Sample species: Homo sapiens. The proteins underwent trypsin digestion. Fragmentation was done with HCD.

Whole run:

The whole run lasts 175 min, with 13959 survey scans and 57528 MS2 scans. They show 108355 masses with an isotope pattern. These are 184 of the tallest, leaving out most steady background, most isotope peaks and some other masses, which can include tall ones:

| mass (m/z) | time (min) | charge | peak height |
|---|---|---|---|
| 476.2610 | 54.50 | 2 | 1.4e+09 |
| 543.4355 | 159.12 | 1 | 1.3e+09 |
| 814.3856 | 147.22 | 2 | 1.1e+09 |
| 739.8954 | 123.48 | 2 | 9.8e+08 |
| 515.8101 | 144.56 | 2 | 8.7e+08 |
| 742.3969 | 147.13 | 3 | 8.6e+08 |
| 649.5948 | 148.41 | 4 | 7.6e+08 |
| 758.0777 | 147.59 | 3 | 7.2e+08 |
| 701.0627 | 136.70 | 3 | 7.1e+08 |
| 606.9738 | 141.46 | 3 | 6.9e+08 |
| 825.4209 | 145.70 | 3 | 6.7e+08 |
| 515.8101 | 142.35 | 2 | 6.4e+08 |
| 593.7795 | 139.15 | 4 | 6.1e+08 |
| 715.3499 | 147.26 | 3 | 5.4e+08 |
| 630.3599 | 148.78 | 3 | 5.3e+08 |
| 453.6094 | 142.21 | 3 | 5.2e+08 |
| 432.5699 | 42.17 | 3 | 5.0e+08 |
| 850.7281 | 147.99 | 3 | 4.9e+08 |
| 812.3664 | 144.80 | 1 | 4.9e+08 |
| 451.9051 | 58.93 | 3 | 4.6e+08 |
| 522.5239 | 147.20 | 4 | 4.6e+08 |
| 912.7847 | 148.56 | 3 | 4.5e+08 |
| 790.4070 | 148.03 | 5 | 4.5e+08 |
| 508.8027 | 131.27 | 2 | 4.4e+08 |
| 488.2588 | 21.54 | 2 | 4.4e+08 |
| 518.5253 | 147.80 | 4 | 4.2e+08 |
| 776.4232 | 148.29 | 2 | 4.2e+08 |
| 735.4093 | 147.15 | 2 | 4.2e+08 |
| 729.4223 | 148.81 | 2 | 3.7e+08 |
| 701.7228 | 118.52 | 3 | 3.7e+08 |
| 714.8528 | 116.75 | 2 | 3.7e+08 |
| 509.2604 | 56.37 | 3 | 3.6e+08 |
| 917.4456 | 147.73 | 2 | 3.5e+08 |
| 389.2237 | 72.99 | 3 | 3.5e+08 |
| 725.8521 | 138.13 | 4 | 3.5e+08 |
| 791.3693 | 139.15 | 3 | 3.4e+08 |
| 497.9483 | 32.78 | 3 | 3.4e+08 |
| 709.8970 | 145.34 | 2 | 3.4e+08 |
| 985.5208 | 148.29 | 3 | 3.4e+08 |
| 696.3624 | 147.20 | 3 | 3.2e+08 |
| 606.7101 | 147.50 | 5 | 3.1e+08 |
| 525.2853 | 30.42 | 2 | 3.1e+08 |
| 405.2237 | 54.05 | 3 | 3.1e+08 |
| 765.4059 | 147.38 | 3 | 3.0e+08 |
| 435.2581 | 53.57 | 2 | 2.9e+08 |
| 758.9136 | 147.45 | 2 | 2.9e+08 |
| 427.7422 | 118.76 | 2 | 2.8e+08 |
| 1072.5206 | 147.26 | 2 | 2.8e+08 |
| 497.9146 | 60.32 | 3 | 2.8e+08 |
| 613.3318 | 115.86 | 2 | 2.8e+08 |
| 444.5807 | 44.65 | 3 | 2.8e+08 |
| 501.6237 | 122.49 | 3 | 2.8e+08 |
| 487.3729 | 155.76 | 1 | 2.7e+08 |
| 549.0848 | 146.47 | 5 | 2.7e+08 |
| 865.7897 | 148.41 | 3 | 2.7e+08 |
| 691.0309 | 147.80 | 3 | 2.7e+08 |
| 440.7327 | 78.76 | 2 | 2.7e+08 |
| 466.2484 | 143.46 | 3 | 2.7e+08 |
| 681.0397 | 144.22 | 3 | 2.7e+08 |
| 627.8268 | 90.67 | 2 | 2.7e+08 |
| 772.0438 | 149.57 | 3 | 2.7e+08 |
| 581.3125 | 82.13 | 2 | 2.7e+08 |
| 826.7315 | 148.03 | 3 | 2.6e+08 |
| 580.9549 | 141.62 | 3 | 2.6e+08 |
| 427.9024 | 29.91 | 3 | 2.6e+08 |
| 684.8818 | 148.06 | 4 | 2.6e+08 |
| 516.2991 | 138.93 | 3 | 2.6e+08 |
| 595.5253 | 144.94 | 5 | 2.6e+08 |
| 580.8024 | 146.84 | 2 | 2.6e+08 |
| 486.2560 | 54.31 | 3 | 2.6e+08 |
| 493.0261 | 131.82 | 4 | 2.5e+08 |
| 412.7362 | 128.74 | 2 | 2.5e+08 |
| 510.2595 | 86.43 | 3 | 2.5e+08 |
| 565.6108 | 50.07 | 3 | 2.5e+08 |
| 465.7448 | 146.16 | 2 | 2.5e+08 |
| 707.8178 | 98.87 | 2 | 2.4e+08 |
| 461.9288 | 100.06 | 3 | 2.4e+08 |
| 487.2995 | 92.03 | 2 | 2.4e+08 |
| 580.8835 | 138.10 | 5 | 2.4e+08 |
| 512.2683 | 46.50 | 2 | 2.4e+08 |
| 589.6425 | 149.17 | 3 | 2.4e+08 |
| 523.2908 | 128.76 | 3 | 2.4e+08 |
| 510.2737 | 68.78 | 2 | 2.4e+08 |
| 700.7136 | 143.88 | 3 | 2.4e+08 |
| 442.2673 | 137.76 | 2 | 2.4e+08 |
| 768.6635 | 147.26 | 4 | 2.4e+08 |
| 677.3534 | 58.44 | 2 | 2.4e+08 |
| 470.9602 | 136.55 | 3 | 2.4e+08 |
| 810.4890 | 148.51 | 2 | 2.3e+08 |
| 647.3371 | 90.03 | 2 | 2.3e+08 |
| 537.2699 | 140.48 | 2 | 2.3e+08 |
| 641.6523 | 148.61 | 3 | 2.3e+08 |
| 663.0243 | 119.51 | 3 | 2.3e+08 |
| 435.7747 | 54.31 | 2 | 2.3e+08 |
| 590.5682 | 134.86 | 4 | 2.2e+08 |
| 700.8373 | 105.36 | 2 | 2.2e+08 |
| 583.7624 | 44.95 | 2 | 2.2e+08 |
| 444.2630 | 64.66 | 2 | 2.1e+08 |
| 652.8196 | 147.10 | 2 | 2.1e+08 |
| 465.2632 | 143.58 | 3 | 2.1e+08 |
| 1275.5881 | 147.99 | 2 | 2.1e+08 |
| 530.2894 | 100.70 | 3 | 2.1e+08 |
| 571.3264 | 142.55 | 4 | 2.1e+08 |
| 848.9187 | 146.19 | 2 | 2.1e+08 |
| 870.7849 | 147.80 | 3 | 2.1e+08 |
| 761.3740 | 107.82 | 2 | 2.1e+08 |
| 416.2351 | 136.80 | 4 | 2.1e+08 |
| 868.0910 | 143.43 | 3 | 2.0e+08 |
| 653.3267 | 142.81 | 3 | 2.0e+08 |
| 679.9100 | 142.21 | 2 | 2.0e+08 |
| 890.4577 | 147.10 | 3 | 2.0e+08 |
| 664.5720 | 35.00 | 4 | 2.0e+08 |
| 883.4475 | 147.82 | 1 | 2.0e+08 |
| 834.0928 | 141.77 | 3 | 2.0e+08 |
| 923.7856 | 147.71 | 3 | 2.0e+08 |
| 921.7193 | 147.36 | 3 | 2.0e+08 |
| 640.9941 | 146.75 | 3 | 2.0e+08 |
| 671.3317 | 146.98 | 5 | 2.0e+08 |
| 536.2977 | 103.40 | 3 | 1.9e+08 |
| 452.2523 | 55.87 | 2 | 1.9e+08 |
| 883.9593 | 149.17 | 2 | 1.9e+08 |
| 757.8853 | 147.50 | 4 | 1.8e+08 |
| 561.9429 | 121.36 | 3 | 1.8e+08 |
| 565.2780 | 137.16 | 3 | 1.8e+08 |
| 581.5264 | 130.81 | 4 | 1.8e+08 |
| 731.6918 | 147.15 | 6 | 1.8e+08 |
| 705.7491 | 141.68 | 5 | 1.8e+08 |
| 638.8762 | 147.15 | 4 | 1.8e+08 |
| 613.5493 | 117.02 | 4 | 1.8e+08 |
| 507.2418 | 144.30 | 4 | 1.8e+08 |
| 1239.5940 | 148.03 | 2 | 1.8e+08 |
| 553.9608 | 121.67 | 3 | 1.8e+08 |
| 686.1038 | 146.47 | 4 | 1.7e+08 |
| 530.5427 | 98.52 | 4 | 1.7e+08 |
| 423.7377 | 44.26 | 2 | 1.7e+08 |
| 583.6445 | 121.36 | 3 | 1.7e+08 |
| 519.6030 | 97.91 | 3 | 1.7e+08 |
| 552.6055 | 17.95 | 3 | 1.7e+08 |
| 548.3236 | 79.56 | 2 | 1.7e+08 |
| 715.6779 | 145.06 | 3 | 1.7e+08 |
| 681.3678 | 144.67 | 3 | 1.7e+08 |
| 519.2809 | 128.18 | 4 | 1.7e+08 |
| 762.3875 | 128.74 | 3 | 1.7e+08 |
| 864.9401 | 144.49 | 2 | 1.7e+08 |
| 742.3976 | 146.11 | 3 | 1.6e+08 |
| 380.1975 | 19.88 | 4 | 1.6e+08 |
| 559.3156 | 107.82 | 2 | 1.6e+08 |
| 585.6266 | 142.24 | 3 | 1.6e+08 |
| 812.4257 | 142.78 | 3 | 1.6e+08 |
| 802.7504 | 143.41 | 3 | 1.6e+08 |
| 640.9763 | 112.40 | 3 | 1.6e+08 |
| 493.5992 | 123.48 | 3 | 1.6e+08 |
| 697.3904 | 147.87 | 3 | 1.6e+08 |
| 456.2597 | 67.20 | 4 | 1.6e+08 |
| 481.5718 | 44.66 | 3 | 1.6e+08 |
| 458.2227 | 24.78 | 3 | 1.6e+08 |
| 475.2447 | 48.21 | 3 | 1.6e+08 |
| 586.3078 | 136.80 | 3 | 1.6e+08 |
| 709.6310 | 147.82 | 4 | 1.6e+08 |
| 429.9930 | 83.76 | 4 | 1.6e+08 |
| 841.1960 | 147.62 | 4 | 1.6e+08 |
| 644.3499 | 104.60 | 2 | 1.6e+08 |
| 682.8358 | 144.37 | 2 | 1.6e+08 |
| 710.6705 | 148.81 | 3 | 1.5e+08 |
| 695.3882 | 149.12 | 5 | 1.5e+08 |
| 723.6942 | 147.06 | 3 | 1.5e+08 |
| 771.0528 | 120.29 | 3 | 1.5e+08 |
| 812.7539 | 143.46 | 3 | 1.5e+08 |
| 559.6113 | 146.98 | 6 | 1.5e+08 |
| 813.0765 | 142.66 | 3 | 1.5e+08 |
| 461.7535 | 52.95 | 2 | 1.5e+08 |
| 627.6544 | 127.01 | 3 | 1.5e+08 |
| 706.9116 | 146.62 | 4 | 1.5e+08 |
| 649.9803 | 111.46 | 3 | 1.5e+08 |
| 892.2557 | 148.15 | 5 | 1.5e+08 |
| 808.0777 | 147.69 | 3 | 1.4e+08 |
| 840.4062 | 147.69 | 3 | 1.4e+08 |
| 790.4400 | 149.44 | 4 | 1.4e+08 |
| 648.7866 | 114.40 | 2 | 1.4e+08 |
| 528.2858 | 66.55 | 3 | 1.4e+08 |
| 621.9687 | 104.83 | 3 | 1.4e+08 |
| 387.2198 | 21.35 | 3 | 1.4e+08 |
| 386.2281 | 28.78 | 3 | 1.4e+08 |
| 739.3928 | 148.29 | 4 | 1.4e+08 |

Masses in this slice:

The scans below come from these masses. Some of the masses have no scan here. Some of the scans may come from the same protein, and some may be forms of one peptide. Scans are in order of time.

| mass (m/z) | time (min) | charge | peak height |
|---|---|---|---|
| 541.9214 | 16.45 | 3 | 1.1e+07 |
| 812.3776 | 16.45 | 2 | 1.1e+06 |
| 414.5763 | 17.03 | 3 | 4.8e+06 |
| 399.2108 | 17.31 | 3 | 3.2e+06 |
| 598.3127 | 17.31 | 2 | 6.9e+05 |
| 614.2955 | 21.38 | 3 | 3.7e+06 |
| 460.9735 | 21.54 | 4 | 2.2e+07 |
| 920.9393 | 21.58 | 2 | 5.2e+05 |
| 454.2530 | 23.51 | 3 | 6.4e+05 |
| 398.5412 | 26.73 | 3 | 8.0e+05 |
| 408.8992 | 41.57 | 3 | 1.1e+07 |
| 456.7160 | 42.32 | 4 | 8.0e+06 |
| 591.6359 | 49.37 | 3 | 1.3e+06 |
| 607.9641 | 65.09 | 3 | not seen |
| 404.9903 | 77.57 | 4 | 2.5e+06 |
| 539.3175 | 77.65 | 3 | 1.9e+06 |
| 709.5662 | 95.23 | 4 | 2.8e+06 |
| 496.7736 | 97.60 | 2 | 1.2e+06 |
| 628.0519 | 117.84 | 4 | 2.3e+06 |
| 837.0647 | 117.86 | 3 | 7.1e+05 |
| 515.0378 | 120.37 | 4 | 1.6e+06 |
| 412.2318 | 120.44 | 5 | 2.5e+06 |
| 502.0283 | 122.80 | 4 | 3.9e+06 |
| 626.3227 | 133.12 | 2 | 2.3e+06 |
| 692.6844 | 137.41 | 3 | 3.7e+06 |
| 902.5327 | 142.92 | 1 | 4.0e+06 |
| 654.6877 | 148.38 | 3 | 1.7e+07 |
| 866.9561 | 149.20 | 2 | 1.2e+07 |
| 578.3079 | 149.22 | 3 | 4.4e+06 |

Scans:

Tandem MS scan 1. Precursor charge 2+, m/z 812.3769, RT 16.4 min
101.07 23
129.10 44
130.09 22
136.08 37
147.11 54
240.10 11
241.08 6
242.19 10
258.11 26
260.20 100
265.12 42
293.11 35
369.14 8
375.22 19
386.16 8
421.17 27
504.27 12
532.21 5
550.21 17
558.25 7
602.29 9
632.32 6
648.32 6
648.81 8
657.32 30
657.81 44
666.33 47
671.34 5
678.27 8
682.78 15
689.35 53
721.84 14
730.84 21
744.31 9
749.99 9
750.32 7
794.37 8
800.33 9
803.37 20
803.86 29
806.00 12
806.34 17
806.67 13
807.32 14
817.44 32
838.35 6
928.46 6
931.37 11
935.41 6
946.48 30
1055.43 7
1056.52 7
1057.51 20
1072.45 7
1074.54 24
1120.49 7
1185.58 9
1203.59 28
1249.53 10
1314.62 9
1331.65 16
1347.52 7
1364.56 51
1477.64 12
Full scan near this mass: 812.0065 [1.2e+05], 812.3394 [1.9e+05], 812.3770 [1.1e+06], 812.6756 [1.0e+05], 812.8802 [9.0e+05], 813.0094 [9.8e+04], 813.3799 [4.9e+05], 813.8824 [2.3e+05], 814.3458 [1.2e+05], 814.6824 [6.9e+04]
Annotated peaks:
y2	260.20
y1	147.11
y6	689.35
b11	1364.56
y11(2+)	666.33
y1-18	129.10
y11-17(2+)	657.81
a2	265.12
immonium Y	136.08
b2	293.11
y7	817.44
y8	946.48
y11-18(2+)	657.32
precursor-17(2+)	803.86
y10	1203.59
b3	421.17
int(EQ)	258.11
y9	1074.54
immonium Q	101.07
y1-17	130.09
y12(2+)	730.84
precursor-18(2+)	803.37
y9-17	1057.51
y3	375.22
b4	550.21
y11	1331.65
b11(2+)	682.78
b6	807.32
y12-18(2+)	721.84
y4	504.27
b12	1477.64
int(EQ-18)	240.10
b10	1249.53
y2-18	242.19
y11-17	1314.62
y10(2+)	602.29
y10-18	1185.58
int(QEQ)	386.16
b5	678.27
b9	1120.49
b7	935.41
y5	632.32
y6-18	671.34
b4-18	532.21
Leading candidate: YEQEQEKGQEDLK
Chance of being right: 0.99
Source protein: Translation initiation factor IF-2, mitochondrial (MTIF2, P46199)

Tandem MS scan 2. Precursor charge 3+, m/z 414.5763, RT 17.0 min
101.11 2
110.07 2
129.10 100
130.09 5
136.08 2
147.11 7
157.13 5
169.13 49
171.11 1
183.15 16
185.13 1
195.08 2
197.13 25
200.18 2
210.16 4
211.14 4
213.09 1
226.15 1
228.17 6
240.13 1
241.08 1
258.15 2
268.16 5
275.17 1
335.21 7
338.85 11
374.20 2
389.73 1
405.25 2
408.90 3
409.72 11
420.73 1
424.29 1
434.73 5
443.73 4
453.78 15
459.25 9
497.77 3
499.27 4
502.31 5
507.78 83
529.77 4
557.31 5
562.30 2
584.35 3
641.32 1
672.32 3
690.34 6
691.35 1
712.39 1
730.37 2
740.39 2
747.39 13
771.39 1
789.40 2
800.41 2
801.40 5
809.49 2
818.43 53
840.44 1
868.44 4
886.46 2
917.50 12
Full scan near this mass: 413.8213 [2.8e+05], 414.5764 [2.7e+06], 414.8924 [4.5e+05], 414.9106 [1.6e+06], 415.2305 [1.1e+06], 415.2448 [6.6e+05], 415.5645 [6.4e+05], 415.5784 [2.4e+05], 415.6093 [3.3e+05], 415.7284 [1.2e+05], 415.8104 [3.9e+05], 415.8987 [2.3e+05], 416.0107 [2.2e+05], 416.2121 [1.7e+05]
Annotated peaks:
y1-18	129.10
y9(2+)	507.78
y7	818.43
int(VP-28)	169.13
int(VP)	197.13
y6	747.39
y8	917.50
y9(3+)	338.85
y7(2+)	409.72
y8(2+)	459.25
y1	147.11
b2	228.17
b6-17(2+)	268.16
y1-17	130.09
y7-17	801.40
y10(2+)	557.31
b2-18	210.16
b2-17	211.14
y9-17(2+)	499.27
precursor-17(3+)	408.90
a1	101.11
y6-17	730.37
y6(2+)	374.20
a2	200.18
y2-17	258.15
y2	275.17
int(PVAGC(+57.02)R)	641.32
b4	424.29
int(VA)	171.11
Leading candidate: KVPVAGC(+57.02)RVQK
Chance of being right: 0.99
Source protein: Translation initiation factor IF-2, mitochondrial (MTIF2, P46199)

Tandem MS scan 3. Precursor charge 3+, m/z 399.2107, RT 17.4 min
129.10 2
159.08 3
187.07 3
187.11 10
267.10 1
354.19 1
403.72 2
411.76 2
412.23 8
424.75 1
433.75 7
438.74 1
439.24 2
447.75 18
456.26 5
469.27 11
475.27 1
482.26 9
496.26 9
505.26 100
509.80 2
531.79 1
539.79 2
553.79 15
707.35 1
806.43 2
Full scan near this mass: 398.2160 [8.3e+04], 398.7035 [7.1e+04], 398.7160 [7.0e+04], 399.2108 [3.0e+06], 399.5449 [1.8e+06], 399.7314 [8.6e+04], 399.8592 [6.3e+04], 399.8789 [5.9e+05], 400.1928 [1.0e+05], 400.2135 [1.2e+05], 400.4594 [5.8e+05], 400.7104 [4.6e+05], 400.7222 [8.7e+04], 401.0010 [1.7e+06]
Annotated peaks:
b9(2+)	505.26
b8(2+)	447.75
b10(2+)	553.79
y2	187.11
b9-18(2+)	496.26
b7(2+)	412.23
a2	159.08
b2	187.07
b7-17(2+)	403.72
b8-17(2+)	439.24
b7-17	806.43
y10-18(2+)	531.79
b8-18(2+)	438.74
Leading candidate: DAVRRPQADPA
Chance of being right: 0.99
Source protein: Translation initiation factor IF-2, mitochondrial (MTIF2, P46199)

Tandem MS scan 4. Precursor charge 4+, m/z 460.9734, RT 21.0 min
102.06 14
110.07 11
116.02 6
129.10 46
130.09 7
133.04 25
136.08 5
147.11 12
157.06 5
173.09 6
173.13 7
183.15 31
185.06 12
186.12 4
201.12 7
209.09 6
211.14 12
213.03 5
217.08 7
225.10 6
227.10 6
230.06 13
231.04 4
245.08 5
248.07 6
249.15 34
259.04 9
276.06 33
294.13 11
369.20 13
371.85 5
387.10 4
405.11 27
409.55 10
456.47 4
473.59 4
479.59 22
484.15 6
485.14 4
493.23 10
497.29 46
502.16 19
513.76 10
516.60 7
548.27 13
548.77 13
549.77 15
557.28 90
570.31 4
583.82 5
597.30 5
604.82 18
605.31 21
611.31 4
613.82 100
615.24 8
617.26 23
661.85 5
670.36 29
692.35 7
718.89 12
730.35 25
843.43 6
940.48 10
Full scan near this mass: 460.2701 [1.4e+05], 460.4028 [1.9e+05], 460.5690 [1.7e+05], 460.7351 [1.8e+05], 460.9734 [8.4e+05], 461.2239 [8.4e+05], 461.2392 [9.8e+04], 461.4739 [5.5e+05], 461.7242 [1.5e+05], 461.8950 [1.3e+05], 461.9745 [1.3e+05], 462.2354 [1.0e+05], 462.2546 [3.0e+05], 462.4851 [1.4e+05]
Annotated peaks:
y11(2+)	613.82
y10(2+)	557.28
y4	497.29
y1-18	129.10
y4(2+)	249.15
b2	276.06
int(PI-28)	183.15
y12(2+)	670.36
b3	405.11
a1	133.04
y13(3+)	479.59
y11-17(2+)	605.31
b4	502.16
y11-18(2+)	604.82
immonium E	102.06
y10-17(2+)	548.77
y10-18(2+)	548.27
y13(2+)	718.89
int(PI)	211.14
y1	147.11
immonium H	110.07
y9(2+)	513.76
y11(3+)	409.55
b5	615.24
int(DE-28)	217.08
int(LS-28)	173.13
int(LS)	201.12
y1-17	130.09
int(EP)	227.10
b4-18	484.15
int(EP-18)	209.09
a2	248.07
y10(3+)	371.85
int(DE)	245.08
y12-17(2+)	661.85
y2-18	186.12
b3-18	387.10
precursor-18(4+)	456.47
Leading candidate: C(+57.02)DEPILSNRSGDHRGK
Chance of being right: 0.99
Source protein: Phosphatidylethanolamine-binding protein 1 (PEBP1, P30086)

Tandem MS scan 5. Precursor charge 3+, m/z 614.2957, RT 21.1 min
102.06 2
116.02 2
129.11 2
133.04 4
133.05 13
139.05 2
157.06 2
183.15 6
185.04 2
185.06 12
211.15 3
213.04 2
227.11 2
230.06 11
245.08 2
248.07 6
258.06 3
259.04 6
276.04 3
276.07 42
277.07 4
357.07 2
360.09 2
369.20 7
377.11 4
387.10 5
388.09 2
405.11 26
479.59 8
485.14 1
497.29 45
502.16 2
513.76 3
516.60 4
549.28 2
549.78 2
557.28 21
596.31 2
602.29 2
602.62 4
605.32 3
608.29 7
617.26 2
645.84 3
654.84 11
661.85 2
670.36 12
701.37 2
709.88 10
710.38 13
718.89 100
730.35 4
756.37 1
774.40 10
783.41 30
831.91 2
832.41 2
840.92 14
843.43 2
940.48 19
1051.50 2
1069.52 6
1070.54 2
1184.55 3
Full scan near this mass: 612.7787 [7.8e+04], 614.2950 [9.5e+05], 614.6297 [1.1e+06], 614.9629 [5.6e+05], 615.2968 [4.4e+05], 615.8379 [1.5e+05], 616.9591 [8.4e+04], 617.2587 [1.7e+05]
Same neutral mass as scan 4, in a different charge state and at about the same time. Recurring here: that scan's b3, b4, y4, y9(2+), y10(2+), y12(2+), y13(2+) and y13(3+).
Annotated peaks:
y13(2+)	718.89
y4	497.29
y14(2+)	783.41
b3	405.11
y10(2+)	557.28
y15(2+)	840.92
y13-17(2+)	710.38
y12(2+)	670.36
y13-18(2+)	709.88
y14-18(2+)	774.40
y13(3+)	479.59
precursor-18(3+)	608.29
b3-18	387.10
a3	377.11
y9(2+)	513.76
b4	502.16
y15-17(2+)	832.41
y15-18(2+)	831.91
y12-17(2+)	661.85
y7	756.37
Leading candidate: C(+57.02)DEPILSNRSGDHRGK
Chance of being right: 0.99
Source protein: Phosphatidylethanolamine-binding protein 1 (PEBP1, P30086)

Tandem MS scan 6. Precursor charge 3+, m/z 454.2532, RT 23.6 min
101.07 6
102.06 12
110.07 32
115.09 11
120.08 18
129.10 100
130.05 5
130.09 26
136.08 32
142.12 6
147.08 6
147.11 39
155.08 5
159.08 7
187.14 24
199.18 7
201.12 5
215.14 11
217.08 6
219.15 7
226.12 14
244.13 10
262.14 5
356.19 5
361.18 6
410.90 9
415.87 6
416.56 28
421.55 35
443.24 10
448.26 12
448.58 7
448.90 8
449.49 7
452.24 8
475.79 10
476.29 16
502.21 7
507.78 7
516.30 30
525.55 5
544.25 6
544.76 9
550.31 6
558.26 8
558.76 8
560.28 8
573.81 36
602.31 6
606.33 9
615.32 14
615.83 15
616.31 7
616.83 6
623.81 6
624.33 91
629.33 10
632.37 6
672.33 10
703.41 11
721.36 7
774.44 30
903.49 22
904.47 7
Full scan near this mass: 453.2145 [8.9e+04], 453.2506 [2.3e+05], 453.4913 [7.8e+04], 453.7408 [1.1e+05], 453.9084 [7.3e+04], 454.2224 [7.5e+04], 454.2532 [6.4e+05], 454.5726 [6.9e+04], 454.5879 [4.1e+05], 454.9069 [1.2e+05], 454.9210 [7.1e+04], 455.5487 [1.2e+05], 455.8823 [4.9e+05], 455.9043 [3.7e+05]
Annotated peaks:
y1-18	129.10
y11(2+)	624.33
y1	147.11
y10(2+)	573.81
y7	774.44
y9(2+)	516.30
y11(3+)	416.56
y1-17	130.09
a2	187.14
y8	903.49
y11-17(2+)	615.83
y11-18(2+)	615.32
precursor-18(3+)	448.26
immonium E	102.06
y6	703.41
b2	215.14
y8-18(2+)	443.24
int(DK)	244.13
y8(2+)	452.24
y9-17(2+)	507.78
precursor-17(3+)	448.58
y5	632.37
int(TD)	217.08
b7-18(2+)	356.19
int(LS)	201.12
Leading candidate: ITDKEAAERLSK
Chance of being right: 0.99
Source protein: Regulation of nuclear pre-mRNA domain-containing protein 1B (RPRD1B, Q9NQG5)

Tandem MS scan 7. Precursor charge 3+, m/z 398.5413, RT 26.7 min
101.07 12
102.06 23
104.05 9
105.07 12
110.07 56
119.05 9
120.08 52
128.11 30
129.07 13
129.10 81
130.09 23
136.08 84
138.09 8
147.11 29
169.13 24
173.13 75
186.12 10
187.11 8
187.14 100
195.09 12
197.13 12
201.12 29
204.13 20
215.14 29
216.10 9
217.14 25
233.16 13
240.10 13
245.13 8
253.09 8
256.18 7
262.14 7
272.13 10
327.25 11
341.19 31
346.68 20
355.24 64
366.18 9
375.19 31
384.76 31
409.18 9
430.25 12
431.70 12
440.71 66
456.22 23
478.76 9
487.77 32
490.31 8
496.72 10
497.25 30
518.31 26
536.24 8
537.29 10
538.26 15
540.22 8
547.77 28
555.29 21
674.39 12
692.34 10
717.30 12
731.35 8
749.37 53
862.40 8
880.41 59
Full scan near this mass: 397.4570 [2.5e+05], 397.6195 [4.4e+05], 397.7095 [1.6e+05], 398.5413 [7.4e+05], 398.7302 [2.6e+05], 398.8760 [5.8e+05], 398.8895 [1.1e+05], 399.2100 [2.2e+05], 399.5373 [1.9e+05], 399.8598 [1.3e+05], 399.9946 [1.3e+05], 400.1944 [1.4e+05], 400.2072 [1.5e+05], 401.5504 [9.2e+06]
Annotated peaks:
int(TI-28)	187.14
y1-18	129.10
a2	173.13
y8(2+)	440.71
y8	880.41
immonium H	110.07
y7	749.37
y3	341.19
y7(2+)	375.19
y9(2+)	497.25
y1	147.11
b2	201.12
int(TI)	215.14
y10(2+)	547.77
int(IM-28)	217.14
y4	456.22
y1-17	130.09
y5	555.29
y6(2+)	346.68
y2	204.13
y5-17	538.26
y8-18(2+)	431.70
int(GH)	195.09
int(TI-18)	197.13
y6	692.34
y2-18	186.12
int(GHVD)	409.18
y7-18(2+)	366.18
immonium M	104.05
y2-17	187.11
y8-18	862.40
int(IM)	245.13
int(DH)	253.09
y7-18	731.35
Leading candidate: VTIMGHVDHGK
Chance of being right: 0.99
Source protein: Translation initiation factor IF-2, mitochondrial (MTIF2, P46199)

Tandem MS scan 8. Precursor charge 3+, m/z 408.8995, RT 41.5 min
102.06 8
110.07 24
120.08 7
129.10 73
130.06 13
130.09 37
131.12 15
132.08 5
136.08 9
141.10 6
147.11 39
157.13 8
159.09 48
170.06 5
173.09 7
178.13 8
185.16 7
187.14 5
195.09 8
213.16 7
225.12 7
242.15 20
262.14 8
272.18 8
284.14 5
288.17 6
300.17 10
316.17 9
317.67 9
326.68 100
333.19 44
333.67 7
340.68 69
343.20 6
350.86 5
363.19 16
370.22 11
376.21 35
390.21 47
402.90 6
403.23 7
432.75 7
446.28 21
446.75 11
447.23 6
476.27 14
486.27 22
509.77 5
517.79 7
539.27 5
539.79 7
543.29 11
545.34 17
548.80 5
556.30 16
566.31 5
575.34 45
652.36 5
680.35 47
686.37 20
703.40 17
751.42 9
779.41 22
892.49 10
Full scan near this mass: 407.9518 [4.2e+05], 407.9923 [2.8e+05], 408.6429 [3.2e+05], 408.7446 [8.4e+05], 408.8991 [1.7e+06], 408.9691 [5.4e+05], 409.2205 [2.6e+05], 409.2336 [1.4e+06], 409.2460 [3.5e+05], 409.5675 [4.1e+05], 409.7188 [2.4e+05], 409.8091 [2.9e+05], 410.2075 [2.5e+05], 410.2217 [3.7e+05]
Annotated peaks:
y1-18	129.10
b6(2+)	340.68
immonium W	159.09
b7(2+)	390.21
b6	680.35
y2	333.19
y1	147.11
y1-17	130.09
immonium H	110.07
b7	779.41
b4	486.27
y3	446.28
y4	545.34
y9(2+)	556.30
b8(2+)	446.75
b5	543.29
y6(2+)	370.22
int(IW)	300.17
b8	892.49
y2-17	316.17
a7	751.42
int(IW-28)	272.18
int(GH)	195.09
int(VI-28)	185.16
int(VI)	213.16
b9(2+)	539.79
precursor-17(3+)	403.23
precursor-18(3+)	402.90
a2	187.14
Leading candidate: LTRN(+0.98)GHVIWK
Chance of being right: 0.98
Source protein: Translation initiation factor IF-2, mitochondrial (MTIF2, P46199)

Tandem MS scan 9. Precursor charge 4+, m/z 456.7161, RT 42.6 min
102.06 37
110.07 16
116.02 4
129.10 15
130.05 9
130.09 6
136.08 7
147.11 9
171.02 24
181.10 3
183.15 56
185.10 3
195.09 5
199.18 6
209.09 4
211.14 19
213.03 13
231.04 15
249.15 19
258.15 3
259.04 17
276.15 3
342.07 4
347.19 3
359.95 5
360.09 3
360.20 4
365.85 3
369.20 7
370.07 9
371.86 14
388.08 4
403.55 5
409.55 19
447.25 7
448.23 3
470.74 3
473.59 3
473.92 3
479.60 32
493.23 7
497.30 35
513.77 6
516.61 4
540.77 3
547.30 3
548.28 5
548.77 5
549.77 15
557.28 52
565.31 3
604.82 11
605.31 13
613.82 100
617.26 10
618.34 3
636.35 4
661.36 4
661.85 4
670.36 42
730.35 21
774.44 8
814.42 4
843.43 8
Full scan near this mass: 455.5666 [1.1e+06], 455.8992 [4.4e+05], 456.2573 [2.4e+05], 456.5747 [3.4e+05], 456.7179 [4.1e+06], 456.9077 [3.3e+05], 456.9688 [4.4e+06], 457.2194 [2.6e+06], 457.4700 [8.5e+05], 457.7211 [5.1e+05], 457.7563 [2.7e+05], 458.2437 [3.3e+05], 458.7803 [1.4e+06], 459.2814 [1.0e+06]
Relative to scan 4, this peptide measures about 17.03 Da lighter. Shared peaks include scan 4's y4(2+), y9(2+), y10(2+), y10(3+), y11(2+), y11(3+), y12(2+) and y13(3+). Shifted by that mass: scan 4's b2 to 259.04, b3 to 388.08.
Annotated peaks:
y11(2+)	613.82
int(PI-28)	183.15
y10(2+)	557.28
y12(2+)	670.36
immonium E	102.06
y4	497.30
y13(3+)	479.60
int(PI)	211.14
y4(2+)	249.15
y11(3+)	409.55
b2	259.04
immonium H	110.07
y1-18	129.10
a2	231.04
y10(3+)	371.86
y11-17(2+)	605.31
y11-18(2+)	604.82
y1	147.11
b3-18	370.07
y12(3+)	447.25
y9(2+)	513.77
y1-17	130.09
y10-17(2+)	548.77
y10-18(2+)	548.28
y13(4+)	359.95
b3	388.08
a1	116.02
y12-18(2+)	661.36
y12-17(2+)	661.85
y13(4+)+i	360.20
a3	360.09
y8-17(2+)	448.23
Leading candidate: C(+39.99)DEPILSNRSGDHRGK
Chance of being right: 0.75
Source protein: Phosphatidylethanolamine-binding protein 1 (PEBP1, P30086), if the peptide is right

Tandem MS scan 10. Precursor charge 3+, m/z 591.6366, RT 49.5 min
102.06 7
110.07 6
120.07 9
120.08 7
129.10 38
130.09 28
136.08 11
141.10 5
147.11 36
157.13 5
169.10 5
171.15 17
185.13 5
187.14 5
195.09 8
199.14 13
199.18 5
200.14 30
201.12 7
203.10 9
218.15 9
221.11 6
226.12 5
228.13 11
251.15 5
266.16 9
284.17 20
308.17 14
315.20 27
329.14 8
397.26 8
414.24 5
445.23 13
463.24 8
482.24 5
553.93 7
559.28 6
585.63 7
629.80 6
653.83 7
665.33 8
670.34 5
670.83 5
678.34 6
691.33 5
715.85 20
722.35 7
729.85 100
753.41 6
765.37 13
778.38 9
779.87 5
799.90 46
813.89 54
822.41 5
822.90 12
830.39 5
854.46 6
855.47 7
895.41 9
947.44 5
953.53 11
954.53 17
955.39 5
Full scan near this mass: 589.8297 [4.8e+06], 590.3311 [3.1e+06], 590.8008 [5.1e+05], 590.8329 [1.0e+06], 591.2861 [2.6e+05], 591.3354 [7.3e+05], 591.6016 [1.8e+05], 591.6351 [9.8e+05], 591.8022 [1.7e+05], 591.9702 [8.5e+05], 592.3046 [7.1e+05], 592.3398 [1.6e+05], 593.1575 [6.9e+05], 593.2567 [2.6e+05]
Annotated peaks:
b13(2+)	729.85
b15(2+)	813.89
y1-18	129.10
y1	147.11
y2-18	200.14
y1-17	130.09
y3	315.20
b14(2+)	778.38
y2	218.15
b12(2+)	665.33
precursor-18(3+)	585.63
immonium E	102.06
immonium F	120.08
y2-17	201.12
Leading candidate: (+42.01)-ATARTFGPEREAEPAK
Chance of being right: 0.90
Source protein: Nischarin (NISCH, Q9Y2I1)

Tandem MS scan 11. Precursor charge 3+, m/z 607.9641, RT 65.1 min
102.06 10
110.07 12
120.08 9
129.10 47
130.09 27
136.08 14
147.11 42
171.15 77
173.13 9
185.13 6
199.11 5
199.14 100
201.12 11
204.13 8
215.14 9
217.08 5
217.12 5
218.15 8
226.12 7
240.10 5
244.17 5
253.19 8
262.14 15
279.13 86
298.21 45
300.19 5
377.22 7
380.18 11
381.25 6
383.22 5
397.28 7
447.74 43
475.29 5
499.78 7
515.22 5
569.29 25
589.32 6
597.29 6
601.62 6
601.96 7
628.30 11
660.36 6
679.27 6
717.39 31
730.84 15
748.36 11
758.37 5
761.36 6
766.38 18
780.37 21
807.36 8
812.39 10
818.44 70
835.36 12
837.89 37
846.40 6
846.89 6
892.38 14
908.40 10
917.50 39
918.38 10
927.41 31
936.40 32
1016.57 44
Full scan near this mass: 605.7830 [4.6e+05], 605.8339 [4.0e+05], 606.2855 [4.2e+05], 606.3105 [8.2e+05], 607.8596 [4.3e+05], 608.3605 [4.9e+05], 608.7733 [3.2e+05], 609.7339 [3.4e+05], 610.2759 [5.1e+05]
Annotated peaks:
y1-18	129.10
y7(2+)	447.74
y1	147.11
b14(2+)	837.89
b8	927.41
y1-17	130.09
y14(3+)	569.29
b13(2+)	780.37
y2	262.14
b12(2+)	730.84
b5	628.30
b7	812.39
immonium E	102.06
immonium F	120.08
precursor-17(3+)	601.96
y10(2+)	597.29
precursor-18(3+)	601.62
b4	515.22
y6(2+)	383.22
Leading candidate: DNRELPSDERFTVDK picked at isotope +1
Chance of being right: 0.99
Source protein: Neuronal cell adhesion molecule (NRCAM, Q92823)

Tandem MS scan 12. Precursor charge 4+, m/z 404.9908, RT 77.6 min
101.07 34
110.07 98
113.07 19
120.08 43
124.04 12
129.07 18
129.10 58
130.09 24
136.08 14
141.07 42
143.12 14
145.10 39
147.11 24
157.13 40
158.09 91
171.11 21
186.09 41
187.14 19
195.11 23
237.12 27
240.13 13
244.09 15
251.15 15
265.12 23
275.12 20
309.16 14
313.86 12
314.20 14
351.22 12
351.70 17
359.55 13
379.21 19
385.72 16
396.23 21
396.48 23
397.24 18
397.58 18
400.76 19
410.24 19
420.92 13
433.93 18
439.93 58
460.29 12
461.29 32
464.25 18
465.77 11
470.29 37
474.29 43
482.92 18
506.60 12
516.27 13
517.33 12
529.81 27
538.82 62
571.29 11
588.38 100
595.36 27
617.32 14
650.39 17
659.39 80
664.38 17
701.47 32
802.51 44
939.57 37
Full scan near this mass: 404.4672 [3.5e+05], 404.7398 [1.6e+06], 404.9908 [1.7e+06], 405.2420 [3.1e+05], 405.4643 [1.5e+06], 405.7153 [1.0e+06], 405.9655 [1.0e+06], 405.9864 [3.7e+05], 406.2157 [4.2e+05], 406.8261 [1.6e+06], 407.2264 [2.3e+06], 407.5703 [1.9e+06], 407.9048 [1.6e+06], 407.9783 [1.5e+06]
Annotated peaks:
y5	588.38
immonium H	110.07
a2	158.09
y12(2+)	659.39
y9(2+)	538.82
y12(3+)	439.93
y1-18	129.10
y7	802.51
b2	186.09
y8	939.57
y8(2+)	470.29
int(GA-28)	101.07
y6	701.47
y8-18(2+)	461.29
y10(2+)	595.36
y9-18(2+)	529.81
y1-17	130.09
y1	147.11
int(LG)	171.11
int(HH)	275.12
int(GAIH)	379.21
int(GA)	129.07
y10(3+)+i	397.58
y10(3+)	397.24
y12-18(2+)	650.39
int(IH)	251.15
int(LG-28)	143.12
y8(3+)+i	314.20
y11(3+)	420.92
y9(3+)	359.55
y8(3+)	313.86
Leading candidate: NALGAIHHTISVRVK picked at isotope +1
Chance of being right: 0.99
Source protein: Neuronal cell adhesion molecule (NRCAM, Q92823)

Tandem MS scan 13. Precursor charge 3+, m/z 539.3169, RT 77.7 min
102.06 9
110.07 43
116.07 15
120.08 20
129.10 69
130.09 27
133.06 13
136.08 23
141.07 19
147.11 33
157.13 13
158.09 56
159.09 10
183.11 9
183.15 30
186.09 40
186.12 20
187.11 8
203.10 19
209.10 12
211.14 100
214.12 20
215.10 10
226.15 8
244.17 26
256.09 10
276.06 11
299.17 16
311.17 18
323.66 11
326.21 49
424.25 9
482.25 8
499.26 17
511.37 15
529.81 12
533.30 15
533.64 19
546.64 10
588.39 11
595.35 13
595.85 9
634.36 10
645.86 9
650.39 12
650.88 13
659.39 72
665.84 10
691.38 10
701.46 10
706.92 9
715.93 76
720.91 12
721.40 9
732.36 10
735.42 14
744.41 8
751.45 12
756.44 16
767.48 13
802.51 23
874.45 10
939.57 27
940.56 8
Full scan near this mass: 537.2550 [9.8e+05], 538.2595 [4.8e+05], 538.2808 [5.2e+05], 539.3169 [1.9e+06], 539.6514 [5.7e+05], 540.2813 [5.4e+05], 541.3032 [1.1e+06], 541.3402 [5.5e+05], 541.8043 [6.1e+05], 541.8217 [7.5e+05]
Annotated peaks:
y13(2+)	715.93
y12(2+)	659.39
y1-18	129.10
a2	158.09
immonium H	110.07
b2	186.09
y1	147.11
y8	939.57
y1-17	130.09
y7	802.51
precursor-17(3+)	533.64
b3	299.17
b14(2+)	735.42
y10(2+)	595.35
y12-17(2+)	650.88
y12-18(2+)	650.39
y14(2+)	751.45
y9-18(2+)	529.81
y5	588.39
y6	701.46
y13-18(2+)	706.92
int(SV)	187.11
Leading candidate: NALGAIHHTISVRVK
Chance of being right: 0.99
Source protein: Neuronal cell adhesion molecule (NRCAM, Q92823)

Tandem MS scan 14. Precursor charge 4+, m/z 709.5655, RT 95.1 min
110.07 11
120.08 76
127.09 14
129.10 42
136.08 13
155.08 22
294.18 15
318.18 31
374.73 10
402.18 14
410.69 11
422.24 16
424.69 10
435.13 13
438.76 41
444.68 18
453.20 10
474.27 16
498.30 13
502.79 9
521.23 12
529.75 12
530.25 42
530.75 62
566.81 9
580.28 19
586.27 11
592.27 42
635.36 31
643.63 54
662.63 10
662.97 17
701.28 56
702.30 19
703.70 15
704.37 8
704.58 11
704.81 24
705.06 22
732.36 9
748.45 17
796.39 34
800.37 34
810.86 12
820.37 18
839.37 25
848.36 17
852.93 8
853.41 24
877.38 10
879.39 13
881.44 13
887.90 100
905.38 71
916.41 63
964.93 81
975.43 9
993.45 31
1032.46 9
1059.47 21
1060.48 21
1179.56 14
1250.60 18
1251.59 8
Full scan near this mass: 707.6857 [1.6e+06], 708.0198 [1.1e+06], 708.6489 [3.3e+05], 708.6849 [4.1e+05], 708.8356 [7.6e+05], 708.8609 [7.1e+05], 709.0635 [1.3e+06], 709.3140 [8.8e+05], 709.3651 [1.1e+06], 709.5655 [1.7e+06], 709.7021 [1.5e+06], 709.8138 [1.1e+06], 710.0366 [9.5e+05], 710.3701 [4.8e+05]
Annotated peaks: nothing assigned
Leading candidate: no confident match

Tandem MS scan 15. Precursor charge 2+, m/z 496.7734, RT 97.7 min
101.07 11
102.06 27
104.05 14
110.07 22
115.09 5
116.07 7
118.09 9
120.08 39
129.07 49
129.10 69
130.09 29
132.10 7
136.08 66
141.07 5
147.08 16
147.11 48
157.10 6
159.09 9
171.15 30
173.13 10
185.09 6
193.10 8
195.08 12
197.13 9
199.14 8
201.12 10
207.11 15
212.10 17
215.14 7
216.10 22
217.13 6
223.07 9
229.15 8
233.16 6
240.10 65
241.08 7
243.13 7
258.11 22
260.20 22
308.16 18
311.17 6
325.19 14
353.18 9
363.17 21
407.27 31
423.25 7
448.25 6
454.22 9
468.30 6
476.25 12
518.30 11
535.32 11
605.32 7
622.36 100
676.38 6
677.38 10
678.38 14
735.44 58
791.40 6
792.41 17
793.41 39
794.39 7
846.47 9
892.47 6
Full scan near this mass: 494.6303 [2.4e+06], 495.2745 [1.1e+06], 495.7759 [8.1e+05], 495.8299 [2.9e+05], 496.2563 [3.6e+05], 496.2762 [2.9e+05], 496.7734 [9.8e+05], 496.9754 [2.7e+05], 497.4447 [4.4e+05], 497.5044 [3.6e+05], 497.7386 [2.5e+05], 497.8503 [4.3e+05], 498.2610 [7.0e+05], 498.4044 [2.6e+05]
Annotated peaks:
y5	622.36
y1-18	129.10
b2-18	240.10
y6	735.44
y1	147.11
immonium F	120.08
y3	407.27
y1-17	130.09
a1	102.06
y2	260.20
int(SQ)	216.10
b2	258.11
int(SQF)	363.17
int(ISQF)	476.25
y4	535.32
y4-17	518.30
immonium Q	101.07
int(IS)	201.12
int(IS-28)	173.13
b3-18	353.18
y7-17	846.47
y7-18(2+)	423.25
b2-17	241.08
y5-17	605.32
Leading candidate: EQISQFLK
Chance of being right: 0.99
Source protein: Transgelin-3 (TAGLN3, Q9UI15)

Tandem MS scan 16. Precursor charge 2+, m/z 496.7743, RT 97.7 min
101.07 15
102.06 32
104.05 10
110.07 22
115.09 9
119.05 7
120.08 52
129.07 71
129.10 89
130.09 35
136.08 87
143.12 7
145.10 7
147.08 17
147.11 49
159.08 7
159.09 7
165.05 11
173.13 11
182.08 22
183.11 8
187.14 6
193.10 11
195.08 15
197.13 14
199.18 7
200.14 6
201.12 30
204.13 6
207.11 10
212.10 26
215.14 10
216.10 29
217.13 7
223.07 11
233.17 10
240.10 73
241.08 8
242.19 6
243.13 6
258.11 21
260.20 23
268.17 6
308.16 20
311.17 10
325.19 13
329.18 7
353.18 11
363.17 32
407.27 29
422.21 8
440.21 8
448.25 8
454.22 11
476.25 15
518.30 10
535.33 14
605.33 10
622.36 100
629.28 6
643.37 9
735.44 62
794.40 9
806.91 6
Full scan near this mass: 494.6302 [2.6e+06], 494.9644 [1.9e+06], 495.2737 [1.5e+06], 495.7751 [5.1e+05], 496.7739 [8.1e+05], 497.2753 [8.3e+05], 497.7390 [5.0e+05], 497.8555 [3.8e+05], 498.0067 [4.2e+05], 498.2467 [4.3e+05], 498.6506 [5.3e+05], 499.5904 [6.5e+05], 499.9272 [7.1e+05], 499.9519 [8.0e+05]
Same precursor as scan 15 and at about the same time. Recurring here: that scan's b2, y1, y2, y3, y4, y5 and y6.
Annotated peaks:
y5	622.36
y1-18	129.10
b2-18	240.10
y6	735.44
immonium F	120.08
y1	147.11
y1-17	130.09
int(SQF)	363.17
a1	102.06
int(IS)	201.12
int(SQ)	216.10
y3	407.27
y2	260.20
b2	258.11
immonium Q	101.07
int(ISQF)	476.25
y4	535.33
int(IS-28)	173.13
b3-18	353.18
y4-17	518.30
int(QIS-18)	311.17
y5-17	605.33
b2-17	241.08
b4-18	440.21
int(IS-18)	183.11
int(QIS)	329.18
y4(2+)	268.17
y2-18	242.19
Leading candidate: EQISQFLK
Chance of being right: 0.99
Source protein: Transgelin-3 (TAGLN3, Q9UI15)

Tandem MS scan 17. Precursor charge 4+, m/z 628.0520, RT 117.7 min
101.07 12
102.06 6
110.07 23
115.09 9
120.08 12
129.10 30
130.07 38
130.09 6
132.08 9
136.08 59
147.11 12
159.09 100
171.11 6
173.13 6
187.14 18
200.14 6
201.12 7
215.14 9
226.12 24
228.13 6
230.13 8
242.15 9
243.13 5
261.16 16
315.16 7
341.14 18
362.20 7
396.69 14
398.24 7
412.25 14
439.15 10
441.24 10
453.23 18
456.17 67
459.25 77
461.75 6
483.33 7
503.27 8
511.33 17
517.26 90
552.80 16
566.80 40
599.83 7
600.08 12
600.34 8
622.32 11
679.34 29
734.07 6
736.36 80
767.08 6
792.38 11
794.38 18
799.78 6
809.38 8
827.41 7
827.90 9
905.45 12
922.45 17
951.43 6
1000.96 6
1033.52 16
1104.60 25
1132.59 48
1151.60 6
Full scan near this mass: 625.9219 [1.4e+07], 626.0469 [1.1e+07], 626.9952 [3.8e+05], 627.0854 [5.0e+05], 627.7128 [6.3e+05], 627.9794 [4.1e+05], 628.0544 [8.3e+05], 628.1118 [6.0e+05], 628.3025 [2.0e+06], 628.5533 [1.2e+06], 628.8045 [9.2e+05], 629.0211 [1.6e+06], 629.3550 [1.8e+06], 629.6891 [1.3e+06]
Annotated peaks:
immonium W	159.09
b8(2+)	517.26
y8	736.36
y5	459.25
int(PQDD)	456.17
immonium Y	136.08
b9	1132.59
b9(2+)	566.80
y1-18	129.10
y7	679.34
a9	1104.60
int(PQ)	226.12
immonium H	110.07
b7(2+)	453.23
int(PQD)	341.14
b13(2+)	794.38
y9	922.45
y3	261.16
b8	1033.52
b6(2+)	396.69
b7	905.45
immonium Q	101.07
y1	147.11
y6	622.32
b6	792.38
y5-18	441.24
int(LQ)	242.15
y5(2+)	230.13
y4	362.20
b5(2+)	315.16
y1-17	130.09
int(QV-28)	200.14
int(QV)	228.13
y18-17(2+)	1000.96
Leading candidate: ARTYHYLQVPQDDWGGYPTGGK
Chance of being right: 0.99
Source protein: Disks large-associated protein 3 (DLGAP3, O95886)

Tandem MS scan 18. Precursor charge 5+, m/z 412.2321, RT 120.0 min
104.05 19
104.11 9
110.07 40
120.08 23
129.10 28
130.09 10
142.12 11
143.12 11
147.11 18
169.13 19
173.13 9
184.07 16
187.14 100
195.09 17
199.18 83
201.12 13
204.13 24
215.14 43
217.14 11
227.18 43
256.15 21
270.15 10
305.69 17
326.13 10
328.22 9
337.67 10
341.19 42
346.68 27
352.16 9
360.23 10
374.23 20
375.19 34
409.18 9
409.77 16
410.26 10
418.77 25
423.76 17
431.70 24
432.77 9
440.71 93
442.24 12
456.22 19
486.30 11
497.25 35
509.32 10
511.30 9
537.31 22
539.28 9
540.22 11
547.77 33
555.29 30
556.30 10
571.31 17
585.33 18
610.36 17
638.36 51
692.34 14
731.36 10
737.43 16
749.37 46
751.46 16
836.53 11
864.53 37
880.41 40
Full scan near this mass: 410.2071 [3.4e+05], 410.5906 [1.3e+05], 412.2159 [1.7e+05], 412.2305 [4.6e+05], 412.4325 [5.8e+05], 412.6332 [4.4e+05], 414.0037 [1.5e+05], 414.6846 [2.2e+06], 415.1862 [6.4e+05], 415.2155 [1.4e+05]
Relative to scan 7, the neutral mass is about 863.52 Da heavier. The peaks in common include that scan's y6, y6(2+), y7, y7(2+), y8, y8(2+), y9(2+) and y10(2+).
Annotated peaks:
int(LT-28)	187.14
y8(2+)	440.71
a2	199.18
y7	749.37
b2	227.18
int(LT)	215.14
y3	341.19
immonium H	110.07
y8	880.41
b8	864.53
y9(2+)	497.25
y7(2+)	375.19
y10(2+)	547.77
y5	555.29
y1-18	129.10
y6(2+)	346.68
y8-18(2+)	431.70
y2	204.13
int(PRSPV)	537.31
b7-18(2+)	374.23
immonium M	104.05
y4	456.22
y1	147.11
int(GH)	195.09
b8-18(2+)	423.76
y6	692.34
int(VT)	201.12
int(TPRS)	442.24
y1-17	130.09
int(MGH)	326.13
y6-18(2+)	337.67
y7-18	731.36
b8(2+)	432.77
b3	328.22
int(HVD)	352.16
int(VT-28)	173.13
int(GHVD)	409.18
Leading candidate: LLTPRSPVVTIMGHVDHGK
Chance of being right: 0.99
Source protein: Translation initiation factor IF-2, mitochondrial (MTIF2, P46199)

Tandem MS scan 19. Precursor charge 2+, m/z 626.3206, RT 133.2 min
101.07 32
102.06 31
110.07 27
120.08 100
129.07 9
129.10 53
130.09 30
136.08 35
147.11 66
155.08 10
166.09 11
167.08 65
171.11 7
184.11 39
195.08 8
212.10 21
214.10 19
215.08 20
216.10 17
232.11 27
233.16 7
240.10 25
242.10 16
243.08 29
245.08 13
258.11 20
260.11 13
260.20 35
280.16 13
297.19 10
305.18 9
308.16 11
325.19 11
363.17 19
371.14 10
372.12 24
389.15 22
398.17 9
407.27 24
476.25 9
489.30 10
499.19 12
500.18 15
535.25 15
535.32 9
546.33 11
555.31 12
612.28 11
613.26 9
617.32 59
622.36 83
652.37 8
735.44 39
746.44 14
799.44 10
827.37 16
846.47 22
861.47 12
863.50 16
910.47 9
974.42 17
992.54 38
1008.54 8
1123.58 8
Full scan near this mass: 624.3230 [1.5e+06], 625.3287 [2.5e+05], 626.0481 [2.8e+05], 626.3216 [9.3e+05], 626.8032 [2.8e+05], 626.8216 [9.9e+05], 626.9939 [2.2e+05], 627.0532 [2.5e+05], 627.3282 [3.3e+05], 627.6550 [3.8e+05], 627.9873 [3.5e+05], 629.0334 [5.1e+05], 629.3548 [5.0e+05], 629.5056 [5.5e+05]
Relative to scan 16, the neutral mass is about 259.09 Da heavier. Recurring here: scan 16's y1, y2, y3, y4, y5 and y6.
Annotated peaks:
immonium F	120.08
y5	622.36
y1	147.11
precursor-18(2+)	617.32
y1-18	129.10
y6	735.44
y8	992.54
y2	260.20
a1	101.07
immonium E	102.06
y1-17	130.09
b2-17	243.08
a2	232.11
int(EQ-18)	240.10
b3-17	372.12
y3	407.27
b3	389.15
y7-17	846.47
int(EQ)	258.11
int(SQF)	363.17
int(SQ)	216.10
b7-18	827.37
y7	863.50
b2-18	242.10
b4-17	500.18
b2	260.11
b4-18	499.19
b5-18	612.28
b3-18	371.14
int(ISQF)	476.25
b5-17	613.26
y4	535.32
y9	1123.58
Leading candidate: QMEQISQFLK
Chance of being right: 0.99
Source protein: Transgelin-3 (TAGLN3, Q9UI15)

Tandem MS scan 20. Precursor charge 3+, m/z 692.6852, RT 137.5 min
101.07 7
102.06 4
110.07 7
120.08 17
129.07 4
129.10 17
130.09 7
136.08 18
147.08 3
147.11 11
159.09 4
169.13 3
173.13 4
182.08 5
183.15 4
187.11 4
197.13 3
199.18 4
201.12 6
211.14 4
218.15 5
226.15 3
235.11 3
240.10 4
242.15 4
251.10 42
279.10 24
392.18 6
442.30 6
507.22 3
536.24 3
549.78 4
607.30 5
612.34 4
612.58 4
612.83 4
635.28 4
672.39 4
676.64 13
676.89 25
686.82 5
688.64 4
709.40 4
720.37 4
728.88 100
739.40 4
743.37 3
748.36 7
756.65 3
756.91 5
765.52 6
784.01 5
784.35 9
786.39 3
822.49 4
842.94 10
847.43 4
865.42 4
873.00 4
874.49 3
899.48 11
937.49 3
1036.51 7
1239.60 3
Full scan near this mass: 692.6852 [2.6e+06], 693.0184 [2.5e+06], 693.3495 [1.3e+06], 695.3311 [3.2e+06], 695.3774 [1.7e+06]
Annotated peaks:
y12(2+)	728.88
a2	251.10
b2	279.10
immonium Y	136.08
y1-18	129.10
y1	147.11
y15(2+)	899.48
y14(2+)	842.94
immonium Q	101.07
y1-17	130.09
y6	748.36
b3	392.18
y2-17	201.12
y2	218.15
y5	635.28
immonium E	102.06
y12-17(2+)	720.37
y7	847.43
int(PRENIV)	709.40
int(IQ)	242.15
y4	507.22
y13(2+)	786.39
Leading candidate: DYIIDPRENIVIQC(+57.02)EAK
Chance of being right: 0.99
Source protein: Neuronal cell adhesion molecule (NRCAM, Q92823)

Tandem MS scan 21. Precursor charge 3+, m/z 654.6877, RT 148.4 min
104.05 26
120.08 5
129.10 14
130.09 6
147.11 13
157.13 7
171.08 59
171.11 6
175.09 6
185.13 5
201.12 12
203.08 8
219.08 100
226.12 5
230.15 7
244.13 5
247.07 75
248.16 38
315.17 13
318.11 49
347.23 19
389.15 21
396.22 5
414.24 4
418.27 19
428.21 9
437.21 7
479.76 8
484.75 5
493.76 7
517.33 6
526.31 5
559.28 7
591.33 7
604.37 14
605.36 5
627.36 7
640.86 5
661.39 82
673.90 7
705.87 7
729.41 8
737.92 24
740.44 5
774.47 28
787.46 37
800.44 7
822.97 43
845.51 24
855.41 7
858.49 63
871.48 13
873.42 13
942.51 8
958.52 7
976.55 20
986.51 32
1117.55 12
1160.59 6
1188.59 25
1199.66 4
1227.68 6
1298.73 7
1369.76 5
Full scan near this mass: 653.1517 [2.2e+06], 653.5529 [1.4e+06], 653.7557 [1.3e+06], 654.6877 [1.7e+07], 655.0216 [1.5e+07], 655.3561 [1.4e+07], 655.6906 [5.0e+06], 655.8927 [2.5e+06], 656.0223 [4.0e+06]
Annotated peaks:
a2	219.08
y7	661.39
b2	247.07
y17(2+)	858.49
b3	318.11
y16(2+)	822.97
y2	248.16
y15(2+)	787.46
b9	986.51
y8	774.47
immonium M	104.05
b11	1188.59
y9	845.51
y14(2+)	737.92
b4	389.15
y10	976.55
y4	418.27
y3	347.23
y1-18	129.10
y6	604.37
y1	147.11
int(GSVA)	315.17
b8	873.42
b10	1117.55
y4-17(2+)	201.12
b8-18(2+)	428.21
int(MA)	203.08
y14-17(2+)	729.41
a9	958.52
b10(2+)	559.28
b9(2+)	493.76
y2-18	230.15
b8(2+)	437.21
y13(2+)	673.90
int(AL-28)	157.13
b8-18	855.41
y1-17	130.09
a11	1160.59
y5	517.33
int(MA-28)	175.09
int(AV)	171.11
b9-18(2+)	484.75
int(GSV-18)	226.12
int(GSV)	244.13
int(AL)	185.13
Leading candidate: DMAAVQRTLMALGSVAVTK
Chance of being right: 0.99
Source protein: Transgelin-3 (TAGLN3, Q9UI15)

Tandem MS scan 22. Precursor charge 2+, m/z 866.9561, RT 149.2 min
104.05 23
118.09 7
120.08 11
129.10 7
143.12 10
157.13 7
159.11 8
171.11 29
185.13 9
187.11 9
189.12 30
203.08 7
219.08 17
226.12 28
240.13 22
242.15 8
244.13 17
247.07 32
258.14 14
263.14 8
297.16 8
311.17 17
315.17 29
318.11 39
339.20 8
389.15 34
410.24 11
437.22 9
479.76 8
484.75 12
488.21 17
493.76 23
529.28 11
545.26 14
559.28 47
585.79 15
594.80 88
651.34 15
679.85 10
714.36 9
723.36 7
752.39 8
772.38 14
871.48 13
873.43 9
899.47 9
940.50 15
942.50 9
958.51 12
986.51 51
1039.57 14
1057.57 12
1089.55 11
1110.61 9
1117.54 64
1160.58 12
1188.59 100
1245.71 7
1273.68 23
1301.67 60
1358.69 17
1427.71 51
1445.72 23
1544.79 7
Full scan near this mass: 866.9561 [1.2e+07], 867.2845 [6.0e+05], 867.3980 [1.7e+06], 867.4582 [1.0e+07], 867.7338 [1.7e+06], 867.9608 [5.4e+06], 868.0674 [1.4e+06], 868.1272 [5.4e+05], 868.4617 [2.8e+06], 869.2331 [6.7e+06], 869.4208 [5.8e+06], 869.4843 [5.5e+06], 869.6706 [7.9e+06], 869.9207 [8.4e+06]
Compared with scan 21, this peptide measures about 229.14 Da lighter. Recurring here: scan 21's b4, b8, b8(2+), b9, b9(2+), b10, b10(2+) and b11. Shifted by that mass: that scan's y3 to 118.09 (y1 here), y4 to 189.12 (y2 here).
Annotated peaks:
b11	1188.59
b11(2+)	594.80
b10	1117.54
b12	1301.67
b9	986.51
b14-18	1427.71
b10(2+)	559.28
b3	318.11
b4	389.15
b2	247.07
y2	189.12
int(GSVA)	315.17
y2-18	171.11
int(GSV-18)	226.12
b14	1445.72
a12	1273.68
immonium M	104.05
b9(2+)	493.76
int(LGS-18)	240.13
b13	1358.69
int(GSV)	244.13
b5	488.21
a2	219.08
b11-18(2+)	585.79
b12(2+)	651.34
b7	772.38
int(LGS)	258.14
b9-18(2+)	484.75
a9	958.51
a11	1160.58
a10	1089.55
b13(2+)	679.85
b8(2+)	437.22
int(SV)	187.11
b14-18(2+)	714.36
int(AL)	185.13
b8	873.43
int(AAV)	242.15
int(SV-28)	159.11
int(AL-28)	157.13
b15	1544.79
y1	118.09
b14(2+)	723.36
int(MA)	203.08
Leading candidate: DMAAVQRTLMALGSVAV
Chance of being right: 0.99
Source protein: Transgelin-3 (TAGLN3, Q9UI15)

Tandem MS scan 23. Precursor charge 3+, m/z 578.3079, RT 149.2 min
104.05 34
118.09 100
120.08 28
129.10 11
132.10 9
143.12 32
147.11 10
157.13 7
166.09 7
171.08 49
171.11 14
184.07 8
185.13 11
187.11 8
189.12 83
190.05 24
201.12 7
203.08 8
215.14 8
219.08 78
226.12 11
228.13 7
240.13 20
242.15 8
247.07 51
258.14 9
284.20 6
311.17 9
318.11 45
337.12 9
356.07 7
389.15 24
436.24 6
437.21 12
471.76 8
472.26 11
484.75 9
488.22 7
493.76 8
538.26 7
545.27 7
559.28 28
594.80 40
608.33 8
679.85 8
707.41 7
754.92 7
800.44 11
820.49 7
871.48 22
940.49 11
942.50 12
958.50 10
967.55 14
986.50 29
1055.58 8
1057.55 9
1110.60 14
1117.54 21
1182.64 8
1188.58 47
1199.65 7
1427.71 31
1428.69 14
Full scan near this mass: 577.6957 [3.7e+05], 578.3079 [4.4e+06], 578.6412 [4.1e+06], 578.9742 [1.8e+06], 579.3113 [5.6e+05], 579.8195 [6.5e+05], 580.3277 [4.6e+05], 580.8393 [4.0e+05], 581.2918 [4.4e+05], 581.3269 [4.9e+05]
Same neutral mass as scan 22, at another charge and at about the same time. The peaks in common include that scan's b9(2+), b10, b10(2+), b11, b11(2+), b13(2+), y1 and y2.
Annotated peaks:
y1	118.09
y2	189.12
a2	219.08
b2	247.07
b11	1188.58
b3	318.11
b11(2+)	594.80
immonium M	104.05
b14-18	1427.71
b9	986.50
b10(2+)	559.28
b4	389.15
b10	1117.54
int(LGS-18)	240.13
y2-18	171.11
b14-17	1428.69
b8(2+)	437.21
y16-18(2+)	800.44
int(AL)	185.13
int(LGS)	258.14
b9-18(2+)	484.75
int(AAV)	242.15
int(MA)	203.08
b9(2+)	493.76
int(TL)	215.14
int(SV)	187.11
b13(2+)	679.85
b5	488.22
int(VQ)	228.13
int(AL-28)	157.13
Leading candidate: DMAAVQRTLMALGSVAV
Chance of being right: 0.99
Source protein: Transgelin-3 (TAGLN3, Q9UI15)

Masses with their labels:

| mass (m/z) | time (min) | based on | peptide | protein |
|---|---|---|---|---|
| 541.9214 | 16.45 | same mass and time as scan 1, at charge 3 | YEQEQEKGQEDLK | MTIF2 |
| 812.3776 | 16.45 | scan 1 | YEQEQEKGQEDLK | MTIF2 |
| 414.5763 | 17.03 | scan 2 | KVPVAGC(+57.02)RVQK | MTIF2 |
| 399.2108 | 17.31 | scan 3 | DAVRRPQADPA | MTIF2 |
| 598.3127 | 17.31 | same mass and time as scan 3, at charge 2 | DAVRRPQADPA | MTIF2 |
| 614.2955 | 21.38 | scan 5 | C(+57.02)DEPILSNRSGDHRGK | PEBP1 |
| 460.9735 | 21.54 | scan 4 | C(+57.02)DEPILSNRSGDHRGK | PEBP1 |
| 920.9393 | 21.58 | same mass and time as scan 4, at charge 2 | C(+57.02)DEPILSNRSGDHRGK | PEBP1 |
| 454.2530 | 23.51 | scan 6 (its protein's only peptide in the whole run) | ITDKEAAERLSK | RPRD1B (rests on one peptide) |
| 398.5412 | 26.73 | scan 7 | VTIMGHVDHGK | MTIF2 |
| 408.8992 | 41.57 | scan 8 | LTRN(+0.98)GHVIWK | MTIF2 |
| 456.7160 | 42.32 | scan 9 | C(+39.99)DEPILSNRSGDHRGK (uncertain) | PEBP1, if the peptide is right |
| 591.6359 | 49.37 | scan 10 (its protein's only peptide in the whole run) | (+42.01)-ATARTFGPEREAEPAK | NISCH (rests on one peptide) |
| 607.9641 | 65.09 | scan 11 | DNRELPSDERFTVDK picked at isotope +1 | NRCAM |
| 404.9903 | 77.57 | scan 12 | NALGAIHHTISVRVK picked at isotope +1 | NRCAM |
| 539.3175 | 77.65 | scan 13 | NALGAIHHTISVRVK | NRCAM |
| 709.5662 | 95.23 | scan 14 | not assigned | - |
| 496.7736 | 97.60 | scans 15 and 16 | EQISQFLK | TAGLN3 |
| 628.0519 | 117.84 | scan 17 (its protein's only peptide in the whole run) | ARTYHYLQVPQDDWGGYPTGGK | DLGAP3 (rests on one peptide) |
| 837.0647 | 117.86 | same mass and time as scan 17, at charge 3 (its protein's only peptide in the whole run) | ARTYHYLQVPQDDWGGYPTGGK | DLGAP3 (rests on one peptide) |
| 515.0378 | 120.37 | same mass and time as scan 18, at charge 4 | LLTPRSPVVTIMGHVDHGK | MTIF2 |
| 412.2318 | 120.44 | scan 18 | LLTPRSPVVTIMGHVDHGK | MTIF2 |
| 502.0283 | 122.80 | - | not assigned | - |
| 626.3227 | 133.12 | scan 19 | QMEQISQFLK | TAGLN3 |
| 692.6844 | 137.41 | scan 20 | DYIIDPRENIVIQC(+57.02)EAK | NRCAM |
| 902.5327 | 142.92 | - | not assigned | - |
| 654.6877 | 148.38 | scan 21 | DMAAVQRTLMALGSVAVTK | TAGLN3 |
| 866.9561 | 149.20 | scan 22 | DMAAVQRTLMALGSVAV | TAGLN3 |
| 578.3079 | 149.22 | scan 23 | DMAAVQRTLMALGSVAV | TAGLN3 |

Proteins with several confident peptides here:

- Scans 1, 2, 3, 7, 8 and 18: 6 peptides of Translation initiation factor IF-2, mitochondrial (MTIF2, P46199). These scans cover residues 164-193, 449-461, 640-650 and 661-670 of its 727 residues.
- Scans 11, 12, 13 and 20: 3 peptides of Neuronal cell adhesion molecule (NRCAM, Q92823). These scans cover residues 55-71, 344-358 and 584-598 of its 1304 residues.
- Scans 15, 16, 19, 21, 22 and 23: 4 peptides of Transgelin-3 (TAGLN3, Q9UI15). These scans cover residues 89-98 and 121-139 of its 199 residues.